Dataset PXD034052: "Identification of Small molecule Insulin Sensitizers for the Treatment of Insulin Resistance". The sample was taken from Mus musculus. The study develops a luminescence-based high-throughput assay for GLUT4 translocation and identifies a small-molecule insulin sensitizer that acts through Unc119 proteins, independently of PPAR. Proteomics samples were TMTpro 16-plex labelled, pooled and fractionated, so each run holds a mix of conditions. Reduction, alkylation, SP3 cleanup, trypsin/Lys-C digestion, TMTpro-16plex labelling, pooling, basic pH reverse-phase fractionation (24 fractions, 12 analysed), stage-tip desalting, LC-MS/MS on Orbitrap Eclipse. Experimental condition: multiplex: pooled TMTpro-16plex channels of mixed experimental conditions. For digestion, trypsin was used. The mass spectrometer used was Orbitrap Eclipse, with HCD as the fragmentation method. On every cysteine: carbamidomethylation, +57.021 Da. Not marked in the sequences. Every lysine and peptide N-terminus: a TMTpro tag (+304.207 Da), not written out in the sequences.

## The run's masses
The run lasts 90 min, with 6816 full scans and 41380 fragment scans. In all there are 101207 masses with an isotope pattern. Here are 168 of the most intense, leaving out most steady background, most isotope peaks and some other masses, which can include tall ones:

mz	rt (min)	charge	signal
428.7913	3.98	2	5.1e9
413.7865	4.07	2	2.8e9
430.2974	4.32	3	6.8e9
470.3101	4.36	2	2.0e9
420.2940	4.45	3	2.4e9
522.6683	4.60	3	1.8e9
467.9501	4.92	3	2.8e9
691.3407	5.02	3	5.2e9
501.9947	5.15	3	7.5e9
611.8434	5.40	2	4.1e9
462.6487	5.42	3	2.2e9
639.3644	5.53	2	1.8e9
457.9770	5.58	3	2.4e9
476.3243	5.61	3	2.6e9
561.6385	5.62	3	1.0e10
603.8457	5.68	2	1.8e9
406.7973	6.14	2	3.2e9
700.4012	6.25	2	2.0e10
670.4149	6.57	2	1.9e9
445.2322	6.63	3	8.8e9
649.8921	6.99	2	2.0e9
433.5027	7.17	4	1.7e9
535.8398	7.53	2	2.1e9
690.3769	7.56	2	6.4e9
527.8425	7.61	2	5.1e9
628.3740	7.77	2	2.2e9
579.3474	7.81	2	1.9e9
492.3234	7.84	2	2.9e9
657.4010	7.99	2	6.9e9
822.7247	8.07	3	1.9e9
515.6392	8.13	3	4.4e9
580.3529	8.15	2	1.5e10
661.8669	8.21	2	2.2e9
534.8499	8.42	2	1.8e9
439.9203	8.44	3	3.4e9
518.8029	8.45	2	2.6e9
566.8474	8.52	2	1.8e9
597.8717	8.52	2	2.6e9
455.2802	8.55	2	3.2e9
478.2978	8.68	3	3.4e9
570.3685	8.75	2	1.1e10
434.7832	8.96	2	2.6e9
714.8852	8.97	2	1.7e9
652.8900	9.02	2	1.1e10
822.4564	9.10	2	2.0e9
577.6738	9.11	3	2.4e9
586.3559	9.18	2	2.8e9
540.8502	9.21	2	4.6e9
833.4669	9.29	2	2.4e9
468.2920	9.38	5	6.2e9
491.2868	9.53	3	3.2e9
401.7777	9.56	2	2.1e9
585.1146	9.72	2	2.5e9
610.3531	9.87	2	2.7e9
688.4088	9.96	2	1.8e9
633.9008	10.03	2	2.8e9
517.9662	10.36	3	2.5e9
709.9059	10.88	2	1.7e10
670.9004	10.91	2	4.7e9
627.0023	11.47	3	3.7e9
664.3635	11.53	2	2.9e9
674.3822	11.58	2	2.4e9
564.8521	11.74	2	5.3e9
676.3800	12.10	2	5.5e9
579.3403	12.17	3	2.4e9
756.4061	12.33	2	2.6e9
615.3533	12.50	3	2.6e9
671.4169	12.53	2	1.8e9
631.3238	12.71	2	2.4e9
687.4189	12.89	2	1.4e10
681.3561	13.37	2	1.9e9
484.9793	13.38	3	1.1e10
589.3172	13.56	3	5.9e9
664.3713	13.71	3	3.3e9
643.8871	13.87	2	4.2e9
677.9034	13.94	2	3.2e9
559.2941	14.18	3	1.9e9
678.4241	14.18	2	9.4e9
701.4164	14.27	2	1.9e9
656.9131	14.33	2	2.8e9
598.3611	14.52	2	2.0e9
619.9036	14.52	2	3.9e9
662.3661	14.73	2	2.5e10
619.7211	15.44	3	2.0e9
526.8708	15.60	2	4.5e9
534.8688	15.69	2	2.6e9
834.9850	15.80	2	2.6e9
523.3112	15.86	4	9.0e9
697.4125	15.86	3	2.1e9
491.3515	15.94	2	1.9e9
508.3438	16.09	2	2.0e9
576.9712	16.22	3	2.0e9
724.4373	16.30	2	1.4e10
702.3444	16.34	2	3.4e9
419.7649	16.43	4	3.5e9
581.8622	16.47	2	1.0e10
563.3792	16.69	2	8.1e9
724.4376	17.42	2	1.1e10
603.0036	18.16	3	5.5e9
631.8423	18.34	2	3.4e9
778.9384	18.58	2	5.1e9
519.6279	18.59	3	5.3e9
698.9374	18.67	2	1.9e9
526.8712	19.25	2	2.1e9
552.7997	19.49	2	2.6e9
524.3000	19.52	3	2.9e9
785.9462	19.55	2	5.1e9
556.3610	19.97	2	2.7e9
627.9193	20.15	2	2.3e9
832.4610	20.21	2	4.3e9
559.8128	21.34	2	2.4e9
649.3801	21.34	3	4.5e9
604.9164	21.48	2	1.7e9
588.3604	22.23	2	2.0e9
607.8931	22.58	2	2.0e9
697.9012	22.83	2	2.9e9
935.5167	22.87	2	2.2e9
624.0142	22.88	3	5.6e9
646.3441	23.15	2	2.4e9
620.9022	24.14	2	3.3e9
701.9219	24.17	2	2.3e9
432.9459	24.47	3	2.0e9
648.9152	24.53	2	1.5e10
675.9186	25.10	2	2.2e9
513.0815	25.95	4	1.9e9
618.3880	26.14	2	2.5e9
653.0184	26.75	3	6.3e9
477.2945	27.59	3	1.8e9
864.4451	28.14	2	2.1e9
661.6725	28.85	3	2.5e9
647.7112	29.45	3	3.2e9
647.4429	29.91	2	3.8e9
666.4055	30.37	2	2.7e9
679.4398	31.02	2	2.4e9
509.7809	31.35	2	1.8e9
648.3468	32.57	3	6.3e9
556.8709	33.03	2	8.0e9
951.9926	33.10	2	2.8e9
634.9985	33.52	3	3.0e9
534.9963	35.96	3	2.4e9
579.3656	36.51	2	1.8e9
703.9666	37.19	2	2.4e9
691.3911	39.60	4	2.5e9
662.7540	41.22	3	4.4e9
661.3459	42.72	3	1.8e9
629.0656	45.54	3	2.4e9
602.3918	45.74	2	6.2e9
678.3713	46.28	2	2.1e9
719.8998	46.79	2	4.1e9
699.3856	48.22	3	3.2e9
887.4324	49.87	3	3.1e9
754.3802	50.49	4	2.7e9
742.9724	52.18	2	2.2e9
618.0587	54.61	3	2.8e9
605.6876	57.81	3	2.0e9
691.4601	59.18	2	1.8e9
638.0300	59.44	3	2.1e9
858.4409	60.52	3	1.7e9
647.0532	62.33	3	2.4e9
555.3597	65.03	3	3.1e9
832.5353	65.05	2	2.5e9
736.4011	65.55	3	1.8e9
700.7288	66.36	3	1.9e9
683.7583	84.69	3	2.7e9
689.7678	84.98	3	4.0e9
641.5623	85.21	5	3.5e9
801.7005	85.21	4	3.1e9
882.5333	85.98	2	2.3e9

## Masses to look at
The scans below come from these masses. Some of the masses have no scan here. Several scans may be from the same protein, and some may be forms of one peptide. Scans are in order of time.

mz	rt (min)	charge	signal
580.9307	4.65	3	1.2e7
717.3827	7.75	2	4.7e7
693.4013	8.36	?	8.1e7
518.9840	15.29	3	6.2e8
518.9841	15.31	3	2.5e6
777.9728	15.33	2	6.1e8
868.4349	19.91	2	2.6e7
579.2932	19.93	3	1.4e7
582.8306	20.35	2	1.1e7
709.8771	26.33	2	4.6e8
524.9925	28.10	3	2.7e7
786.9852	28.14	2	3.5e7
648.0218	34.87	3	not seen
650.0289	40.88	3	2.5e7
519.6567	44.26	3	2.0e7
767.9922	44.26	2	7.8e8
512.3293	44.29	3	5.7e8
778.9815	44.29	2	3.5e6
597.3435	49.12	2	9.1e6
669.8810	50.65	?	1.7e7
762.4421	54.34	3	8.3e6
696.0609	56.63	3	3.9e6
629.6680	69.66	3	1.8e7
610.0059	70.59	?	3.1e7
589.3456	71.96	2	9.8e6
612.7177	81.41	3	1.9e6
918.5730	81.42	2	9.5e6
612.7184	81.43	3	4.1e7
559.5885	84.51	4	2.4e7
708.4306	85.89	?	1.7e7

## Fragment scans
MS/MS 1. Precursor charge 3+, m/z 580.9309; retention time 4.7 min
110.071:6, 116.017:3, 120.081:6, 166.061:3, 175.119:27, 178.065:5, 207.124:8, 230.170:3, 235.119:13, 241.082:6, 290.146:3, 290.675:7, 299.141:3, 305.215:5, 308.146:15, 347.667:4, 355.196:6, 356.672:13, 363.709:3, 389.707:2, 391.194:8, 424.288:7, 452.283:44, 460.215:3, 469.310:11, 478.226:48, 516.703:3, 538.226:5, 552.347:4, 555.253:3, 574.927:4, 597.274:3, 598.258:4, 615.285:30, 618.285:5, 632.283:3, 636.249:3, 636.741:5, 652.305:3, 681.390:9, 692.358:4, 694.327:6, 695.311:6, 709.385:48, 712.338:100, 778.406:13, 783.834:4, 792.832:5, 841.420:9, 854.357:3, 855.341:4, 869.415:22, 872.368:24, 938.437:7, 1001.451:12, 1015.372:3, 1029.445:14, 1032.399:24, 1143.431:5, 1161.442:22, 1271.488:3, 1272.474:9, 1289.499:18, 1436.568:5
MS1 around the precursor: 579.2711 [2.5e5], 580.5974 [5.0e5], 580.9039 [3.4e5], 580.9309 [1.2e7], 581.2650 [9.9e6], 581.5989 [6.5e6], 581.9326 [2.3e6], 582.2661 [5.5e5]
Peptide candidates:
* FQECCPHSTDR, 0.99
Fragment ions: Imm-H at 110.071; Imm-F at 120.081; y1 at 175.119; int. PH-CO at 207.124; int. PH at 235.119; y2 at 290.146; y5-H2O++ at 299.141; cleaved tag at 305.215; y5++ at 308.146; y6-H2O++ at 347.667; y6++ at 356.672; y3 at 391.194; a1 at 424.288; b1 at 452.283; y4-H2O at 460.215; y4 at 478.226; y8++ at 516.703; int. PHSTD at 538.226; a2 at 552.347; prec-H2O+++ at 574.927; y5-H2O at 597.274; y5-NH3 at 598.258; y5 at 615.285; b7++ at 632.283; y10-H2O++ at 636.249; y10-NH3++ at 636.741; a3 at 681.390; b3-NH3 at 692.358; y6-H2O at 694.327; y6-NH3 at 695.311; b3 at 709.385; y6 at 712.338; b10++ at 783.834; a4 at 841.420; y7-H2O at 854.357; y7-NH3 at 855.341; b4 at 869.415; y7 at 872.368; a5 at 1001.451; y8-NH3 at 1015.372; b5 at 1029.445; y8 at 1032.399; y9-H2O at 1143.431; y9 at 1161.442; y10-H2O at 1271.488; y10-NH3 at 1272.474; y10 at 1289.499

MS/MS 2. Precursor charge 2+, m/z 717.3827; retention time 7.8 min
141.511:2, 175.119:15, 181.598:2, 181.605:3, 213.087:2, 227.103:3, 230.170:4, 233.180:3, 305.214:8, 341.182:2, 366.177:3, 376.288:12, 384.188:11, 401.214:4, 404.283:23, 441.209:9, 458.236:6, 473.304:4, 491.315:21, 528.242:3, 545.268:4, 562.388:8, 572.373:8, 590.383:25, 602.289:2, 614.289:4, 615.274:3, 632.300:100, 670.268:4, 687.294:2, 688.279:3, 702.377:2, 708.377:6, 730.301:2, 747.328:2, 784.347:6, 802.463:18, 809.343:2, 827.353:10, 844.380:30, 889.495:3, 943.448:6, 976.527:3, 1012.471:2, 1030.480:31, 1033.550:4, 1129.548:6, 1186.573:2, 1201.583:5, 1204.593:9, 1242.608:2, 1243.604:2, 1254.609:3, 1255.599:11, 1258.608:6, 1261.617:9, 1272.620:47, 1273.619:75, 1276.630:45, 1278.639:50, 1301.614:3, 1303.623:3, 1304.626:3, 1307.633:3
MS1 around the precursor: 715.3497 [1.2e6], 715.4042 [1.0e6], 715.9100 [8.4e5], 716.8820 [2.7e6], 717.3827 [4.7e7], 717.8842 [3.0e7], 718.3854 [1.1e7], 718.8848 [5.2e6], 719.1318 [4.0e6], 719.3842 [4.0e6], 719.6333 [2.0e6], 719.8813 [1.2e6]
Peptide candidates:
* VSVPDSSGPER, 0.99
Fragment ions: y1 at 175.119; int. PD at 213.087; int. PE at 227.103; cleaved tag at 305.214; a1 at 376.288; y3-NH3 at 384.188; y3 at 401.214; b1 at 404.283; y4-NH3 at 441.209; y4 at 458.236; b2-H2O at 473.304; b2 at 491.315; y5-NH3 at 528.242; y5 at 545.268; a3 at 562.388; b3-H2O at 572.373; b3 at 590.383; y6-H2O at 614.289; y6-NH3 at 615.274; y6 at 632.300; prec-H2O++ at 708.377; y7-NH3 at 730.301; y7 at 747.328; b5 at 802.463; y8-NH3 at 827.353; y8 at 844.380; b6 at 889.495; y9 at 943.448; b7 at 976.527; y10-H2O at 1012.471; y10 at 1030.480; b8 at 1033.550

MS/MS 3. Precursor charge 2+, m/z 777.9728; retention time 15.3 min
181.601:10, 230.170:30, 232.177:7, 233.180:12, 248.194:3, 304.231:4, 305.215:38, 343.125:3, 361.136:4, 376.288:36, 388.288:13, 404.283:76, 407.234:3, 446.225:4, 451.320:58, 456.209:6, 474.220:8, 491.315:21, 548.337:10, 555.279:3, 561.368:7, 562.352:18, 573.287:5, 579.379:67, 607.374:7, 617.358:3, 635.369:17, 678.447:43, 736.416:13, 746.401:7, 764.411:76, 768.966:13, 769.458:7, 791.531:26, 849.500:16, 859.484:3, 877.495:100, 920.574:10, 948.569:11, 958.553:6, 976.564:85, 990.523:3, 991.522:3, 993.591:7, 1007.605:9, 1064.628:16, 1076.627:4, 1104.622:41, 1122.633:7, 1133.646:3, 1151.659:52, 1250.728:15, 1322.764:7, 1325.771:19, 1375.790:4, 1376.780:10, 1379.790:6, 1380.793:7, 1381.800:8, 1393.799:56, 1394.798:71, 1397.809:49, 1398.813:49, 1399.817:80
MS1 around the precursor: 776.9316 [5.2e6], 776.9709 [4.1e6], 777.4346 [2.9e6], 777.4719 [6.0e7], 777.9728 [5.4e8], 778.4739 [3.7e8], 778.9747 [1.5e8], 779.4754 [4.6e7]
Peptide candidates:
* VSGSELVQK, 0.99
Fragment ions: cleaved tag at 305.215; int. SGSE at 361.136; a1 at 376.288; b1 at 404.283; y1 at 451.320; b2 at 491.315; b3 at 548.337; y2-H2O at 561.368; y2-NH3 at 562.352; y2 at 579.379; a4 at 607.374; b4-H2O at 617.358; b4 at 635.369; y3 at 678.447; a5 at 736.416; b5-H2O at 746.401; b5 at 764.411; prec-H2O++ at 768.966; prec-NH3++ at 769.458; y4 at 791.531; a6 at 849.500; b6-H2O at 859.484; b6 at 877.495; y5 at 920.574; a7 at 948.569; b7-H2O at 958.553; b7 at 976.564; y6 at 1007.605; y7 at 1064.628; a8 at 1076.627; b8 at 1104.622; y8-H2O at 1133.646; y8 at 1151.659

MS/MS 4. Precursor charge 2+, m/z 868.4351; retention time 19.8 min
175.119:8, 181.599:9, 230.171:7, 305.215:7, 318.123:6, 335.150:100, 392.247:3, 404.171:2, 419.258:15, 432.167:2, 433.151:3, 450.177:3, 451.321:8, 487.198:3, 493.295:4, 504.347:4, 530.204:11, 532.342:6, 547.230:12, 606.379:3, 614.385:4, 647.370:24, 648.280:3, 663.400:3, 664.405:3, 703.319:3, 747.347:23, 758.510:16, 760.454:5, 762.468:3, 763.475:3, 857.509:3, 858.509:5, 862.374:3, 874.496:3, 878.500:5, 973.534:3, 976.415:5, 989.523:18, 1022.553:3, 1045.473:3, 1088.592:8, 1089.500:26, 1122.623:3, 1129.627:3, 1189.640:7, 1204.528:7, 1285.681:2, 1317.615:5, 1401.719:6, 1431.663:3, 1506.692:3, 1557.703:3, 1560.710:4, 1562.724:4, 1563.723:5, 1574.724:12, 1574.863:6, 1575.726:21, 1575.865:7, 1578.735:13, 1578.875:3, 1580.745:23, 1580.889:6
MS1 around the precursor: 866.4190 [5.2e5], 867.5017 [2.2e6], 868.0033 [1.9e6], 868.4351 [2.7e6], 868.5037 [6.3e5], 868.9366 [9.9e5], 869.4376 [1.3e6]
Peptide candidates:
* NIDINDVTPN(deam)CR, 0.99
Fragment ions: y1 at 175.119; cleaved tag at 305.215; y2-NH3 at 318.123; y2 at 335.150; b1 at 419.258; y3-H2O at 432.167; y3-NH3 at 433.151; y3 at 450.177; a2 at 504.347; y4-NH3 at 530.204; b2 at 532.342; y4 at 547.230; b3 at 647.370; y5 at 648.280; y6 at 747.347; b4 at 760.454; y7 at 862.374; b5 at 874.496; y8 at 976.415; b6 at 989.523; b7 at 1088.592; y9 at 1089.500; b8 at 1189.640; y10 at 1204.528; y11 at 1317.615; b10 at 1401.719

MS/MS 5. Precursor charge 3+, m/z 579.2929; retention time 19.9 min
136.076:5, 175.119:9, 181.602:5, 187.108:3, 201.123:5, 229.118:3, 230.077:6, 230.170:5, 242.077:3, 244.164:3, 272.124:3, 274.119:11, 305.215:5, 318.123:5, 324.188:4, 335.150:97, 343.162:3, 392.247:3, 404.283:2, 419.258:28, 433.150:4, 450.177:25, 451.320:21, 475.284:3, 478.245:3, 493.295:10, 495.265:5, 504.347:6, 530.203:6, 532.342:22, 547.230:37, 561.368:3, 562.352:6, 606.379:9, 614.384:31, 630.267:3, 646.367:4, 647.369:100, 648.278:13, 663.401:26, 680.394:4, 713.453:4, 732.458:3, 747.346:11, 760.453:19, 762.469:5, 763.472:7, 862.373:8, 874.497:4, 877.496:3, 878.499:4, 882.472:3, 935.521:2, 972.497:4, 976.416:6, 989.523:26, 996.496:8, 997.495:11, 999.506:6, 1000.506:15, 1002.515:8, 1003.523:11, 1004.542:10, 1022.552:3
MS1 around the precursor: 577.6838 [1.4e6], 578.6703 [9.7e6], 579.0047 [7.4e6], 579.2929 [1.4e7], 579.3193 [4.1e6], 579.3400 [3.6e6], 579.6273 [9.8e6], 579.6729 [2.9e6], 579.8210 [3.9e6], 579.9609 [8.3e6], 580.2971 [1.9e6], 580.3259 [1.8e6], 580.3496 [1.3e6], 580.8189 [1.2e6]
The same neutral mass as scan 4, at another charge and at about the same time. Shared peaks include that scan's y1, y2, y3, y4, y5, y6, y7 and y8.
Peptide candidates:
* NIDINDVTPN(deam)CR, 0.99
Fragment ions: y1 at 175.119; int. VT at 201.123; int. ID at 229.118; int. ND at 230.077; y4++ at 274.119; cleaved tag at 305.215; y2-NH3 at 318.123; y2 at 335.150; int. DIN at 343.162; b1 at 419.258; y3-NH3 at 433.150; y3 at 450.177; a2 at 504.347; y4-NH3 at 530.203; b2 at 532.342; y4 at 547.230; y5-H2O at 630.267; b3 at 647.369; y5 at 648.278; a4 at 732.458; y6 at 747.346; b4 at 760.453; y7 at 862.373; b5 at 874.497; b6-NH3 at 972.497; y8 at 976.416; b6 at 989.523

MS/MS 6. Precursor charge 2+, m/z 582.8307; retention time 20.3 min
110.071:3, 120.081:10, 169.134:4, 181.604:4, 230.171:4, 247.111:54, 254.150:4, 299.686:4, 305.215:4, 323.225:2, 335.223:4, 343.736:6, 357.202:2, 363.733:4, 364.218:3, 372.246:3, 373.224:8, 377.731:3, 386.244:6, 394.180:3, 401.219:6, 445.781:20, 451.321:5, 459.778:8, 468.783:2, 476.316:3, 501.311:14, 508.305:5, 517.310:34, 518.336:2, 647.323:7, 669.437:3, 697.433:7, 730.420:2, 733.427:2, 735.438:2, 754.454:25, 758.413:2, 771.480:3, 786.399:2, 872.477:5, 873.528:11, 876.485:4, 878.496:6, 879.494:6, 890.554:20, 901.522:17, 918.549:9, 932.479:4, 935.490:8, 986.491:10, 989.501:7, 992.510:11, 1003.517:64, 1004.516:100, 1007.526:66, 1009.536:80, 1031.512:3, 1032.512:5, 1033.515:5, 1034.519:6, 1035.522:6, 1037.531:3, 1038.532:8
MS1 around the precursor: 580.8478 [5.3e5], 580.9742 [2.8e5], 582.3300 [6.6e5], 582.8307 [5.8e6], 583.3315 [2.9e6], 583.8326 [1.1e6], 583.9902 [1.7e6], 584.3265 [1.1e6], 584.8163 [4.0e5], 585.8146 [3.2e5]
Peptide candidates:
* GRPVGFPM, 0.90
Fragment ions: Imm-F at 120.081; y2 at 247.111; int. PVG at 254.150; cleaved tag at 305.215; b5-NH3++ at 377.731; b5++ at 386.244; y3 at 394.180; int. PVGF at 401.219; b6++ at 459.778; b2-NH3 at 501.311; b7++ at 508.305; b2 at 518.336; y6 at 647.323; b4-NH3 at 697.433; b5-NH3 at 754.454; b5 at 771.480; y7-NH3 at 786.399; a6 at 890.554; b6-NH3 at 901.522; b6 at 918.549

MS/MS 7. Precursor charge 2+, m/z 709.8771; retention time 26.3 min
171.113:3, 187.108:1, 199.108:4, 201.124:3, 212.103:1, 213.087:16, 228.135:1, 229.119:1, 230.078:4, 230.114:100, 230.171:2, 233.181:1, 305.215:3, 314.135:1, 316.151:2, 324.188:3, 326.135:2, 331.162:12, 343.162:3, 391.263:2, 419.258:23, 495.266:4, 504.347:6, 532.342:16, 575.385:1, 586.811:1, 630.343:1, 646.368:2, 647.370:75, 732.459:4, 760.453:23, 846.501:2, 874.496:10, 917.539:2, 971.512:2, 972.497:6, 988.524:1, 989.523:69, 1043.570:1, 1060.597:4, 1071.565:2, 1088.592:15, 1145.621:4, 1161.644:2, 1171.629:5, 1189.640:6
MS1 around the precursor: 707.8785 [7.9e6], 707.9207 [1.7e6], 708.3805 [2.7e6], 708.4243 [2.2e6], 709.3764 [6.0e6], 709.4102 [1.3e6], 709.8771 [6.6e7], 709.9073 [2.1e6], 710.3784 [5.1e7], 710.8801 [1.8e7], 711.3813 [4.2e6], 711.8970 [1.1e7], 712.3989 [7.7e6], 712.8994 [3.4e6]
Against scan 4, this peptide measures about 317.12 Da lighter. Recurring here: that scan's b1, b2, b3, b4, b5, b6, b7 and b8. Moved by the same mass: that scan's y4 to 230.114 (y2 here), y5 to 331.162 (y3 here).
Peptide candidates:
* NIDINDVTPN, 0.99
Fragment ions: int. TP-CO at 171.113; int. TP at 199.108; int. VT at 201.124; y2-H2O at 212.103; y2-NH3 at 213.087; int. IN at 228.135; int. ID at 229.119; int. ND at 230.078; y2 at 230.114; cleaved tag at 305.215; y3-NH3 at 314.135; int. DVT at 316.151; y3 at 331.162; int. DIN at 343.162; a1 at 391.263; b1 at 419.258; a2 at 504.347; b2 at 532.342; b3-NH3 at 630.343; b3 at 647.370; a4 at 732.459; b4 at 760.453; a5 at 846.501; b5 at 874.496; b6-H2O at 971.512; b6-NH3 at 972.497; b6 at 989.523; a7 at 1060.597; b7-NH3 at 1071.565; b7 at 1088.592; a8 at 1161.644; b8-H2O at 1171.629; b8 at 1189.640

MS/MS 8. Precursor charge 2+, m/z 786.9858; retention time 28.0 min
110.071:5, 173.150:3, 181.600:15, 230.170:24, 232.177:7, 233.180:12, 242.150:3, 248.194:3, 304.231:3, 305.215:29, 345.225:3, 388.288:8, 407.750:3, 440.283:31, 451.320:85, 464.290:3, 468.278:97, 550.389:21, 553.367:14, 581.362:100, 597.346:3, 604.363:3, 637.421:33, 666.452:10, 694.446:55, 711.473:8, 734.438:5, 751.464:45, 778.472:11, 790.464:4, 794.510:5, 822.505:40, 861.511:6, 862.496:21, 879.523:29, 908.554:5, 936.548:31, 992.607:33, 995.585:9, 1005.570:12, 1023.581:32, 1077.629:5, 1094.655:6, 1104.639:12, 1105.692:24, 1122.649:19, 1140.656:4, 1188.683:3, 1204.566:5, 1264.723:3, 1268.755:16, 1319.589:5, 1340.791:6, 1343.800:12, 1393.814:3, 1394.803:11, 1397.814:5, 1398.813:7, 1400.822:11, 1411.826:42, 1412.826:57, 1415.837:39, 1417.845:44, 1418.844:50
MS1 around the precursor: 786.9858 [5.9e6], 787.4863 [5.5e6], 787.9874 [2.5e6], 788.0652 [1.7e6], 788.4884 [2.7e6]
Peptide candidates:
* YLLQNSVK, 0.99
Fragment ions: int. LQ at 242.150; cleaved tag at 305.215; a1 at 440.283; y1 at 451.320; b1 at 468.278; y2 at 550.389; a2 at 553.367; b2 at 581.362; y3 at 637.421; a3 at 666.452; b3 at 694.446; y4-NH3 at 734.438; y4 at 751.464; prec-NH3++ at 778.472; a4 at 794.510; b4 at 822.505; y5-H2O at 861.511; y5-NH3 at 862.496; y5 at 879.523; a5 at 908.554; b5 at 936.548; y6 at 992.607; a6 at 995.585; b6-H2O at 1005.570; b6 at 1023.581; a7 at 1094.655; b7-H2O at 1104.639; y7 at 1105.692; b7 at 1122.649

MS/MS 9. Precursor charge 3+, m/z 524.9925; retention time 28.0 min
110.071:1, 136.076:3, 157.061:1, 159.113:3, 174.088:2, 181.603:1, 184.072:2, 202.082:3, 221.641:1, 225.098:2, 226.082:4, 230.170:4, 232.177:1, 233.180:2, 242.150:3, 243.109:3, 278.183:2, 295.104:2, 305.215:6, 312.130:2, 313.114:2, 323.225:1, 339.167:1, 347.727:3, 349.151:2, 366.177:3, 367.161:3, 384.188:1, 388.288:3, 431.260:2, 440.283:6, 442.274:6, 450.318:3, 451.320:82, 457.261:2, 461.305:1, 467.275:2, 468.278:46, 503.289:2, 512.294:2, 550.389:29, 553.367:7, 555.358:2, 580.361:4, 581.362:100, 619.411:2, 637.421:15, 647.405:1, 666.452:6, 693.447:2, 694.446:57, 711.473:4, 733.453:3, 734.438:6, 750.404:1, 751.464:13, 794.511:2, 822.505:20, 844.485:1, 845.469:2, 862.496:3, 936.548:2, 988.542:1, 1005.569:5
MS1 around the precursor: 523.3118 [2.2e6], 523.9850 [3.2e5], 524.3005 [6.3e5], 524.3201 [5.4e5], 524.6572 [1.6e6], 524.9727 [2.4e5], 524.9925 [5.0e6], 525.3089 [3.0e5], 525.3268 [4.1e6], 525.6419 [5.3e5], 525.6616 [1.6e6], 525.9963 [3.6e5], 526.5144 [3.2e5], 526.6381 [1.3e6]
Same neutral mass as scan 8, in a different charge state and at about the same time. Shared peaks include that scan's b2, b3, b4, b5, y1, y2, y3 and y4.
Peptide candidates:
* YLLQNSVK, 0.99
Fragment ions: Imm-Y at 136.076; int. NS-CO at 174.088; int. NS-H2O at 184.072; int. NS at 202.082; int. LQ at 242.150; int. QN at 243.109; cleaved tag at 305.215; y5-H2O++ at 431.260; a1 at 440.283; y1 at 451.320; b1 at 468.278; y2 at 550.389; a2 at 553.367; b2 at 581.362; y3-H2O at 619.411; y3 at 637.421; a3 at 666.452; b3 at 694.446; y4-H2O at 733.453; y4-NH3 at 734.438; y4 at 751.464; a4 at 794.511; b4 at 822.505; y5-NH3 at 862.496; b5 at 936.548; b6-H2O at 1005.569

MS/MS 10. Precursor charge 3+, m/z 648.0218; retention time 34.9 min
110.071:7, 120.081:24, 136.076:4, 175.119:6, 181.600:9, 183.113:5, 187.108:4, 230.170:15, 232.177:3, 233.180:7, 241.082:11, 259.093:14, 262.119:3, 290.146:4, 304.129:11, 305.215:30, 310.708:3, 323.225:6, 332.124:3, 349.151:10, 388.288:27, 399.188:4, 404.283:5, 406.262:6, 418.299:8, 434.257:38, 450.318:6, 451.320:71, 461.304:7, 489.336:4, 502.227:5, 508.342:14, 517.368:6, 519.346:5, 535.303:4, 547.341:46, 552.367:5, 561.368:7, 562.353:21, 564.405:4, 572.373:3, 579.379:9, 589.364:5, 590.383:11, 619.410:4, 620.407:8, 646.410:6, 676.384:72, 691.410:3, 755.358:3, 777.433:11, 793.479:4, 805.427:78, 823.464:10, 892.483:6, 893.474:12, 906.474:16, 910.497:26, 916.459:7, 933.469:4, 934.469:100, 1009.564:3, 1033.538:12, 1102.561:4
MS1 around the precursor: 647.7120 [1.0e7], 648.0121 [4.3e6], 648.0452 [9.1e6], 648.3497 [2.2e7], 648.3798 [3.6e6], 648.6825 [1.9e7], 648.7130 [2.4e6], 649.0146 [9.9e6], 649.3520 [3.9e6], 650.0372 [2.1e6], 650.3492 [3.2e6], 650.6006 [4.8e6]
Peptide candidates:
* ELEECIADARK, 0.25
Fragment ions: cleaved tag at 305.215; a1 at 406.262; b1 at 434.257; y1 at 451.320; a2 at 519.346; b2 at 547.341; b3 at 676.384; a4 at 777.433; y4 at 793.479; b4 at 805.427

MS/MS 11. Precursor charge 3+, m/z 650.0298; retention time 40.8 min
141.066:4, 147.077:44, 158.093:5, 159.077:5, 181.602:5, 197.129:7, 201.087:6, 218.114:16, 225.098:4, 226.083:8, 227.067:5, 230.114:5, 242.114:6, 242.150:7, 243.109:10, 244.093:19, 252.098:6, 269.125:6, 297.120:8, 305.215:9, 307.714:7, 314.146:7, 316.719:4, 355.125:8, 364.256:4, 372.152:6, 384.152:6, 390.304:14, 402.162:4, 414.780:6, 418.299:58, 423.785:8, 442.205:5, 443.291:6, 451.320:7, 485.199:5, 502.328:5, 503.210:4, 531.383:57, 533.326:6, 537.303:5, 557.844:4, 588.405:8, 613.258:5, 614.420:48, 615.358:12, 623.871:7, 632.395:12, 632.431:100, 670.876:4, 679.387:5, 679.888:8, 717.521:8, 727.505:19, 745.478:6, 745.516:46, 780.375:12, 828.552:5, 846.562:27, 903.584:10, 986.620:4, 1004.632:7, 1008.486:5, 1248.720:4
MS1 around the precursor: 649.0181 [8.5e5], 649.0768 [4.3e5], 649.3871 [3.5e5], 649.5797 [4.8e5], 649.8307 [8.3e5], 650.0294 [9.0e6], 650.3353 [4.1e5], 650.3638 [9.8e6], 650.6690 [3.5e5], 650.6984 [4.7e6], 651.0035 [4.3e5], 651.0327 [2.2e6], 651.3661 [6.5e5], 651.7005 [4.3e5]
Peptide candidates:
* IITITGTQDQIQNAQ, 0.99
Fragment ions: int. TG-H2O at 141.066; y1 at 147.077; int. TG at 159.077; y2-NH3 at 201.087; y2 at 218.114; int. TQ at 230.114; int. QI at 242.150; int. QN at 243.109; int. QD at 244.093; cleaved tag at 305.215; y3-H2O at 314.146; int. QDQ at 372.152; a1 at 390.304; int. GTQD at 402.162; b1 at 418.299; y4-H2O at 442.205; b2 at 531.383; b3-H2O at 614.420; b3 at 632.431; a4 at 717.521; b4-H2O at 727.505; b4 at 745.516; b5-H2O at 828.552; b5 at 846.562; b6 at 903.584; b7-H2O at 986.620; b7 at 1004.632

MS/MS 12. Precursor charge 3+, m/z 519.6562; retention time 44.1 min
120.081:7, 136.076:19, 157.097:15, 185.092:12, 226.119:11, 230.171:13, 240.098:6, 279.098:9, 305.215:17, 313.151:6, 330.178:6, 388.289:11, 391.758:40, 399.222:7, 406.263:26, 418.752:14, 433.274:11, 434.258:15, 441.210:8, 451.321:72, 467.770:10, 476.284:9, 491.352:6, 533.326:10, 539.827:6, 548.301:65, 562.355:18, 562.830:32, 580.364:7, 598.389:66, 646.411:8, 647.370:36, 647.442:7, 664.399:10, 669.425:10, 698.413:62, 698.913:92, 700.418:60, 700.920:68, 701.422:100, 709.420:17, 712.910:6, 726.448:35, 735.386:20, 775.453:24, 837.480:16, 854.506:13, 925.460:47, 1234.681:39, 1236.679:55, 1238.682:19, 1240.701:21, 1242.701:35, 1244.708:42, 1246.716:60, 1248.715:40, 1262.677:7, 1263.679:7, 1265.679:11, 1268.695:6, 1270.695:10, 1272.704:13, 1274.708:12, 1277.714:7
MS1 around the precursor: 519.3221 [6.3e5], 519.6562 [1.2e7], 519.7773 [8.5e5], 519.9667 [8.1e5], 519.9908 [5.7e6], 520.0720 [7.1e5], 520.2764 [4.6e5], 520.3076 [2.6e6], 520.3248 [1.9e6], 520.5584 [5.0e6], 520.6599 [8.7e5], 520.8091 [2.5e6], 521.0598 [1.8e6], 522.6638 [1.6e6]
Peptide candidates: not identified

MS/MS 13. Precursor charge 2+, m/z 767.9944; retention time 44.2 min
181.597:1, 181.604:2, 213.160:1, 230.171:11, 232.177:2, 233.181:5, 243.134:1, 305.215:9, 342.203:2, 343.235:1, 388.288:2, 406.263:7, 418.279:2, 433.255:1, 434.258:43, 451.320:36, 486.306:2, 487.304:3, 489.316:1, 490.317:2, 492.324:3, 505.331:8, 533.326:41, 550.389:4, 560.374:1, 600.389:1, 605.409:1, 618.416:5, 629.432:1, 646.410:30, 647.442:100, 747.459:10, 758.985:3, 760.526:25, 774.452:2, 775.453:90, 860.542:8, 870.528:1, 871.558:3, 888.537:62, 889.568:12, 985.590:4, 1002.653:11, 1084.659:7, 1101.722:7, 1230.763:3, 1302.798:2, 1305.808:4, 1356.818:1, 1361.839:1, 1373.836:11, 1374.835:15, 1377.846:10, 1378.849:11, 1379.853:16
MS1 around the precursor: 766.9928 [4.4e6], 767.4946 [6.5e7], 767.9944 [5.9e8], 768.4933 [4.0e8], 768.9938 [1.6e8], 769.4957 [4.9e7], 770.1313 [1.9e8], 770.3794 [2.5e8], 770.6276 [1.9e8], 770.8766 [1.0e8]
Peptide candidates:
* EVIELPVK, 0.90
Fragment ions: int. VI at 213.160; int. IE at 243.134; cleaved tag at 305.215; int. VIE at 342.203; a1 at 406.263; b1 at 434.258; y1 at 451.320; a2 at 505.331; b2 at 533.326; y2 at 550.389; a3 at 618.416; y3-H2O at 629.432; b3 at 646.410; y3 at 647.442; a4 at 747.459; prec-H2O++ at 758.985; y4 at 760.526; b4 at 775.453; a5 at 860.542; b5-H2O at 870.528; y5-H2O at 871.558; b5 at 888.537; y5 at 889.568; b6 at 985.590; y6 at 1002.653; b7 at 1084.659; y7 at 1101.722

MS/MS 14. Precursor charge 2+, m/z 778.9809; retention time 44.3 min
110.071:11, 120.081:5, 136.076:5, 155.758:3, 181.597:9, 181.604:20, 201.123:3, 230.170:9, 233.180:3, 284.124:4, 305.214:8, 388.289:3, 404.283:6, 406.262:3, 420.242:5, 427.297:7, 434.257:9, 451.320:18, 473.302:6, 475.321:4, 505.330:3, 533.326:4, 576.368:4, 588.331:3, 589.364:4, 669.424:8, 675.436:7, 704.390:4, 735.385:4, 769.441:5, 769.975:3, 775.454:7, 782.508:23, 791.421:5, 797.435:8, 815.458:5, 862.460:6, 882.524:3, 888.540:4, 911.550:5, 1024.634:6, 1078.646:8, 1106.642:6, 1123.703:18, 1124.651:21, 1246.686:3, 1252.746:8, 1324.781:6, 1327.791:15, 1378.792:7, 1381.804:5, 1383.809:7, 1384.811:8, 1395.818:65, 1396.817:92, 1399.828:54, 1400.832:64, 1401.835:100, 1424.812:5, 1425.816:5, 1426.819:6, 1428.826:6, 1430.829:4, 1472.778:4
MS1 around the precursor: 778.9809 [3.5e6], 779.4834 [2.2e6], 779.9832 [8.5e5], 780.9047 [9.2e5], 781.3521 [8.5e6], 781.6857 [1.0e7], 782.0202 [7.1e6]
Peptide candidates: unassigned

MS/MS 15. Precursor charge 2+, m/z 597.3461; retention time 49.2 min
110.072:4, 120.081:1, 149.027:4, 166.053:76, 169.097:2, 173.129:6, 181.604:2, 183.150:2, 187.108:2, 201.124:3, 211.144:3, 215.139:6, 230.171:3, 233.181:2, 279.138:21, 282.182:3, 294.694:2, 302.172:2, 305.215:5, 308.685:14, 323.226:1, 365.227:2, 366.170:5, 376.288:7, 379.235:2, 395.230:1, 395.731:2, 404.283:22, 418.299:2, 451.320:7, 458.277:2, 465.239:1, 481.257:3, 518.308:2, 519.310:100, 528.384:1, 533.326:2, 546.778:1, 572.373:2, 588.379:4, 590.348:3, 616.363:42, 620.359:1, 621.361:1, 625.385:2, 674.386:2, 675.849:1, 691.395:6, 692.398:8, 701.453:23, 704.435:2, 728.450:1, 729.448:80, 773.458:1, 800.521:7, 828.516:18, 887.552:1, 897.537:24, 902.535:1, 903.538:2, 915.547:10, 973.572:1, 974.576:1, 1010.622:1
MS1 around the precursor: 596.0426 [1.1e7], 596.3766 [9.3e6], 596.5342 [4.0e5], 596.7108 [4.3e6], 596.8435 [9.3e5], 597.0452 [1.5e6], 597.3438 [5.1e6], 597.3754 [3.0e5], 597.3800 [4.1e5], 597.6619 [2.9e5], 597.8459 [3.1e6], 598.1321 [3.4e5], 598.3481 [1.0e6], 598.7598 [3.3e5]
Peptide candidates:
* VDPLVSLM(ox), 0.99
Fragment ions: y1 at 166.053; int. VS-H2O at 169.097; int. SL-CO at 173.129; int. PL-CO at 183.150; int. VS at 187.108; int. SL at 201.124; int. PL at 211.144; y2-CH4SO at 215.139; y2 at 279.138; y3-CH4SO at 302.172; cleaved tag at 305.215; y3 at 366.170; a1 at 376.288; b1 at 404.283; y4 at 465.239; b2 at 519.310; b3 at 616.363; a4 at 701.453; b4 at 729.448; a5 at 800.521; b5 at 828.516; a6 at 887.552; b6-H2O at 897.537; b6 at 915.547; b7-H2O at 1010.622

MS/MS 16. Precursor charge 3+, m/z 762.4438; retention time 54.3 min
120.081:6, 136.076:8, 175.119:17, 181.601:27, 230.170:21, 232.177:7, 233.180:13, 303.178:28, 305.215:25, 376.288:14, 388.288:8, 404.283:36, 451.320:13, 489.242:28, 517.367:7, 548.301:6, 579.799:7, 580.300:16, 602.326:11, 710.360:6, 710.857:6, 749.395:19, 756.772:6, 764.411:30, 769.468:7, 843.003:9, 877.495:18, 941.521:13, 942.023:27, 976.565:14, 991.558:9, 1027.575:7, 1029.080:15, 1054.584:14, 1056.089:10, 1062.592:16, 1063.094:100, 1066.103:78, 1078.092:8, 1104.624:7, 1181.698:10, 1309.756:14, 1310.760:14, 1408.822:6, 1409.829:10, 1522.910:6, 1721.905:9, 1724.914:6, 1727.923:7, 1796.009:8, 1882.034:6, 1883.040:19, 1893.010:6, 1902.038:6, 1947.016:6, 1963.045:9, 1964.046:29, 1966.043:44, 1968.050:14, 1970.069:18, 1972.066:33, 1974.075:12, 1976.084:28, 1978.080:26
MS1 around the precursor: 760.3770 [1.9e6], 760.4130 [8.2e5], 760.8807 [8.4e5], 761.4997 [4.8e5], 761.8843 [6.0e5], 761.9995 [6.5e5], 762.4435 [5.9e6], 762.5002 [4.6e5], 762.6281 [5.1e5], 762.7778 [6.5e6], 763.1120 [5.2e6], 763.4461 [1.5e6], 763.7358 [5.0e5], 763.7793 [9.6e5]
Compared with scan 3, the neutral mass is about 730.38 Da heavier. Recurring here: that scan's b1, b5, b6, b7 and b8. Shifted by that mass: that scan's y1 to 1181.698 (y8 here), y2 to 1309.756 (y9 here), y3 to 1408.822 (y10 here), y8 to 1882.034 (y15 here).
Peptide candidates:
* VSGSELVQKFIGEGAR, 0.99
Fragment ions: Imm-F at 120.081; y1 at 175.119; y3 at 303.178; cleaved tag at 305.215; a1 at 376.288; b1 at 404.283; y5 at 489.242; y6 at 602.326; y7 at 749.395; prec-NH3+++ at 756.772; b5 at 764.411; b6 at 877.495; y15++ at 941.521; y15++ isotope at 942.023; b7 at 976.565; b8 at 1104.624; y8 at 1181.698; y9 at 1309.756; y9 isotope at 1310.760; y10 at 1408.822; y10 isotope at 1409.829; y15 at 1882.034

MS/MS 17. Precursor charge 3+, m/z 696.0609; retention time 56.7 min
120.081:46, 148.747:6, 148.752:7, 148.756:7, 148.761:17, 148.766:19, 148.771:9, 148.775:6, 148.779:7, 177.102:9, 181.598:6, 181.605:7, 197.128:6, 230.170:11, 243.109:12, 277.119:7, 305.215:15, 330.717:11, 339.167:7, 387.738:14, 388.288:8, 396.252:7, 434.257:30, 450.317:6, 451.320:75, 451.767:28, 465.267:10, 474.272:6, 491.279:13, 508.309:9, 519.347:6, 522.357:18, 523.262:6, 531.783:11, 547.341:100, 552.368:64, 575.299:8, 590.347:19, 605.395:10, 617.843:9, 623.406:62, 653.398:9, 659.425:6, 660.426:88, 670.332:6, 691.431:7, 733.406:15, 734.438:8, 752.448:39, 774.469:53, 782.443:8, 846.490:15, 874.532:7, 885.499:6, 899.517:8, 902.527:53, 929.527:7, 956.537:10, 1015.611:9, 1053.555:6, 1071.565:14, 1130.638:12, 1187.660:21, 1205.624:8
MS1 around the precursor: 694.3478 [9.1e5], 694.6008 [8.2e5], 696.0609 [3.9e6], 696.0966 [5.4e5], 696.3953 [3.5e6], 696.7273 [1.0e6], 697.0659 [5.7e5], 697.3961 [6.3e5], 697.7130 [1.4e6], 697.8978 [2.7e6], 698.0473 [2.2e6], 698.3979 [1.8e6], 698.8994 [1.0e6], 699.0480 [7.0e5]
Peptide candidates:
* ELLNQLDGFEATK, 0.99
Fragment ions: Imm-F at 120.081; int. NQ at 243.109; int. FE at 277.119; cleaved tag at 305.215; b1 at 434.257; y1 at 451.320; a2 at 519.347; b2 at 547.341; y2 at 552.368; y3-H2O at 605.395; y3 at 623.406; b3 at 660.426; y4-H2O at 734.438; y4 at 752.448; b4 at 774.469; a5 at 874.532; b5-NH3 at 885.499; y5 at 899.517; b5 at 902.527; y6 at 956.537; b6 at 1015.611; y7-H2O at 1053.555; y7 at 1071.565; b7 at 1130.638; b8 at 1187.660

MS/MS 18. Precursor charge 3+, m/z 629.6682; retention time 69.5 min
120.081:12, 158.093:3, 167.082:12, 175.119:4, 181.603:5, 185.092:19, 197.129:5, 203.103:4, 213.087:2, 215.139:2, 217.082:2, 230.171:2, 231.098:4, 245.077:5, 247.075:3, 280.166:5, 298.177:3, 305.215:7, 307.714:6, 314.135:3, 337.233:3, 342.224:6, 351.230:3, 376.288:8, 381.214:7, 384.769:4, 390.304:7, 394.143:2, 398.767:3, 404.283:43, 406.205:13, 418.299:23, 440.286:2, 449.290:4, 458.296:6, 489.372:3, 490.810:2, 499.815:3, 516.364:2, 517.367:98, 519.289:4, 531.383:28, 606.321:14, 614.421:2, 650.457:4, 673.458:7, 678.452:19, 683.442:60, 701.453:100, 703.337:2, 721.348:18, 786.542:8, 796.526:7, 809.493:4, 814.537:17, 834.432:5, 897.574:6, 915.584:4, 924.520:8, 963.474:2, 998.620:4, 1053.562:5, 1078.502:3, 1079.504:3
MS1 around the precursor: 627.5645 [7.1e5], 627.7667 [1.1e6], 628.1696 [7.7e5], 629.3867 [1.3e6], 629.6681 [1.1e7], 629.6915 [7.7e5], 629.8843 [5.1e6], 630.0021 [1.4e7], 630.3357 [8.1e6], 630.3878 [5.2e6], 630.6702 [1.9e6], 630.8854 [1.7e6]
Peptide candidates:
* IIFMDEIDSIGSSR, 0.99
Fragment ions: Imm-F at 120.081; y1-NH3 at 158.093; y1 at 175.119; cleaved tag at 305.215; a1 at 390.304; int. FMD at 394.143; y4 at 406.205; b1 at 418.299; y5 at 519.289; b2 at 531.383; y6 at 606.321; a3 at 650.457; b3 at 678.452; y7-H2O at 703.337; y7 at 721.348; b4 at 809.493; y8 at 834.432; b5 at 924.520; y9 at 963.474; b6 at 1053.562; y10 at 1078.502; y10 isotope at 1079.504

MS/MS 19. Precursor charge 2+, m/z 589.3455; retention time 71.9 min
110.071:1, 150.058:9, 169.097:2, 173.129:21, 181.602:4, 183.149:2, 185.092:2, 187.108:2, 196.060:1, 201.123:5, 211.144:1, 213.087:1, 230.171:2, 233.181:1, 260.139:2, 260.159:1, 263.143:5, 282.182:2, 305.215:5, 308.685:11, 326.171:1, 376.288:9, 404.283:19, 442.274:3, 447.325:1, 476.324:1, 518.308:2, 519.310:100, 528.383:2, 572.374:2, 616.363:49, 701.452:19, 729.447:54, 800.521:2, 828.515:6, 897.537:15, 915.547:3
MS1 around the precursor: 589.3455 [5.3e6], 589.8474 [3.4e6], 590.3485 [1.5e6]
Relative to scan 15, the neutral mass is about 16.00 Da lighter. Shared peaks include that scan's b1, b2, b3, b4, b5 and b6. Shifted by that mass: that scan's y2 to 263.143.
Peptide candidates:
* VDPLVSLM, 0.99
Fragment ions: y1 at 150.058; int. VS-H2O at 169.097; int. SL-CO at 173.129; int. PL-CO at 183.149; int. DP-CO at 185.092; int. VS at 187.108; int. SL at 201.123; int. PL at 211.144; int. DP at 213.087; y2 at 263.143; cleaved tag at 305.215; int. DPL at 326.171; a1 at 376.288; b1 at 404.283; b2 at 519.310; b3 at 616.363; a4 at 701.452; b4 at 729.447; a5 at 800.521; b5 at 828.515; b6-H2O at 897.537; b6 at 915.547

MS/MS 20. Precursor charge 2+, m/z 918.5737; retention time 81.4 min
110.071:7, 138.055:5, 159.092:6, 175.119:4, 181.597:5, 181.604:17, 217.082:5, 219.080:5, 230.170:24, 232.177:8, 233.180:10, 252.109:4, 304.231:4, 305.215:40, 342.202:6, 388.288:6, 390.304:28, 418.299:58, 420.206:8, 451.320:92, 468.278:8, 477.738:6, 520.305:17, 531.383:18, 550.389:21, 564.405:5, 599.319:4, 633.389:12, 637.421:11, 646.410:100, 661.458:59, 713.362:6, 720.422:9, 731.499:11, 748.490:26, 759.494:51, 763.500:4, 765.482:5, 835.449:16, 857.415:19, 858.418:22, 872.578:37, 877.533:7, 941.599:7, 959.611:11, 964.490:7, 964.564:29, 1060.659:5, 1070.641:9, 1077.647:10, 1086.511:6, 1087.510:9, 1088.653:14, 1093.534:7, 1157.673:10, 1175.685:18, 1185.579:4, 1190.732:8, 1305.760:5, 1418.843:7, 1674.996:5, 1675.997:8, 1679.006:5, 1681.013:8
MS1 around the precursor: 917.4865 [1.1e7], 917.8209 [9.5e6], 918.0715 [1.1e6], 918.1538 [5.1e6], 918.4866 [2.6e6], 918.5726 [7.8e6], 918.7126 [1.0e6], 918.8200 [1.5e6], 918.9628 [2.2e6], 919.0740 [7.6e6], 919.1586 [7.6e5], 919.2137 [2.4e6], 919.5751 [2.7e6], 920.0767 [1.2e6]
Peptide candidates:
* ILDLISESPIK, 0.99
Fragment ions: int. SE at 217.082; cleaved tag at 305.215; int. LDL at 342.202; a1 at 390.304; b1 at 418.299; y1 at 451.320; b2 at 531.383; y2 at 564.405; b3 at 646.410; y3 at 661.458; a4 at 731.499; y4 at 748.490; b4 at 759.494; b5 at 872.578; y5 at 877.533; b6-H2O at 941.599; b6 at 959.611; y6 at 964.564; a7 at 1060.659; b7-H2O at 1070.641; y7 at 1077.647; b7 at 1088.653; b8-H2O at 1157.673; b8 at 1175.685; y8 at 1190.732; y9 at 1305.760; y10 at 1418.843

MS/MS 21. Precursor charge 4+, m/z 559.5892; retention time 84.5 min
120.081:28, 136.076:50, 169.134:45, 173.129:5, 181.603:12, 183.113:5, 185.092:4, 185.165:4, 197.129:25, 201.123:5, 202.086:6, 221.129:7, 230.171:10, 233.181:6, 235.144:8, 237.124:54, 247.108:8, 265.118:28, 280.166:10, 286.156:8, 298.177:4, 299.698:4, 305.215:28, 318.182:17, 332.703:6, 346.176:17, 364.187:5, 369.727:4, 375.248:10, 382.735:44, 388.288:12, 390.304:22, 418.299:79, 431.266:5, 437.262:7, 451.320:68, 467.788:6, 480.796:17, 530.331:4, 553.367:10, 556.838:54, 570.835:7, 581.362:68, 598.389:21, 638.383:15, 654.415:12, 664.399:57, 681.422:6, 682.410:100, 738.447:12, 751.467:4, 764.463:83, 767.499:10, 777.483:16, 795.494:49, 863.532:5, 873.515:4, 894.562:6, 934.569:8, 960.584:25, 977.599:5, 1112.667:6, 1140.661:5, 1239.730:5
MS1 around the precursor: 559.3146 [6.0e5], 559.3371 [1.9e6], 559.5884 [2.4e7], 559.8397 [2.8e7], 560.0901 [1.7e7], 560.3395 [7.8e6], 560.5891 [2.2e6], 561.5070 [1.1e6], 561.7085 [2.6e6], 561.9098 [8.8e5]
Peptide candidates: unidentified

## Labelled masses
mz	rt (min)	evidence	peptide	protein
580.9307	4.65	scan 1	FQECCPHSTDR	Hnrnpk
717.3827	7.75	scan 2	VSVPDSSGPER	Hnrnpk
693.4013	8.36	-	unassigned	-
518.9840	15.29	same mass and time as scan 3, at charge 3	VSGSELVQK	Psmc5
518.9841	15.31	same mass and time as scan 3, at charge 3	VSGSELVQK	Psmc5
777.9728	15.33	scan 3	VSGSELVQK	Psmc5
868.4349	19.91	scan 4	NIDINDVTPN(deam)CR	Psmc5
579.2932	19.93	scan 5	NIDINDVTPN(deam)CR	Psmc5
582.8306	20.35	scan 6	GRPVGFPM	Hnrnpk
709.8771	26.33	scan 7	NIDINDVTPN	Psmc5
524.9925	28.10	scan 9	YLLQNSVK	Hnrnpk
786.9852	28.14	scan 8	YLLQNSVK	Hnrnpk
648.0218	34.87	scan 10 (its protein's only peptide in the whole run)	ELEECIADARK (only a guess)	Ccdc175, if the peptide is right (rests on one peptide)
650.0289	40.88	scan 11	IITITGTQDQIQNAQ	Hnrnpk
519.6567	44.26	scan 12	unassigned	-
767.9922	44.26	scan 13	EVIELPVK	Psmc5
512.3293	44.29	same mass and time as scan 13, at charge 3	EVIELPVK	Psmc5
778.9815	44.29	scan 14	unassigned	-
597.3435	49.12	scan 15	VDPLVSLM(ox)	Psmc5
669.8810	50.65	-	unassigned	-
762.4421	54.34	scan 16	VSGSELVQKFIGEGAR	Psmc5
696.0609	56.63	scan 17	ELLNQLDGFEATK	Psmc5
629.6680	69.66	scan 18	IIFMDEIDSIGSSR	Psmc5
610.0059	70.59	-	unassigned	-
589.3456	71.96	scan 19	VDPLVSLM	Psmc5
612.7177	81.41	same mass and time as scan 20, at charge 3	ILDLISESPIK	Hnrnpk
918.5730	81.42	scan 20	ILDLISESPIK	Hnrnpk
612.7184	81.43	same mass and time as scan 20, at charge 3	ILDLISESPIK	Hnrnpk
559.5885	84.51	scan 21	unassigned	-
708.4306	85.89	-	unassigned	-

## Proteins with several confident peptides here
- Scans 1, 2, 6, 8, 9, 11 and 20: 6 peptides of Heterogeneous nuclear ribonucleoprotein K (Hnrnpk, P61979). These scans cover residues 76-86, 181-191, 209-219, 248-255 and 434-456 of its 463 residues.
- Scans 3, 4, 5, 7, 13, 15, 16, 17, 18 and 19: 8 peptides of 26S proteasome regulatory subunit 8 (Psmc5, P62196). These scans cover residues 102-113, 131-138, 163-170, 214-229, 245-258 and 275-287 of its 406 residues.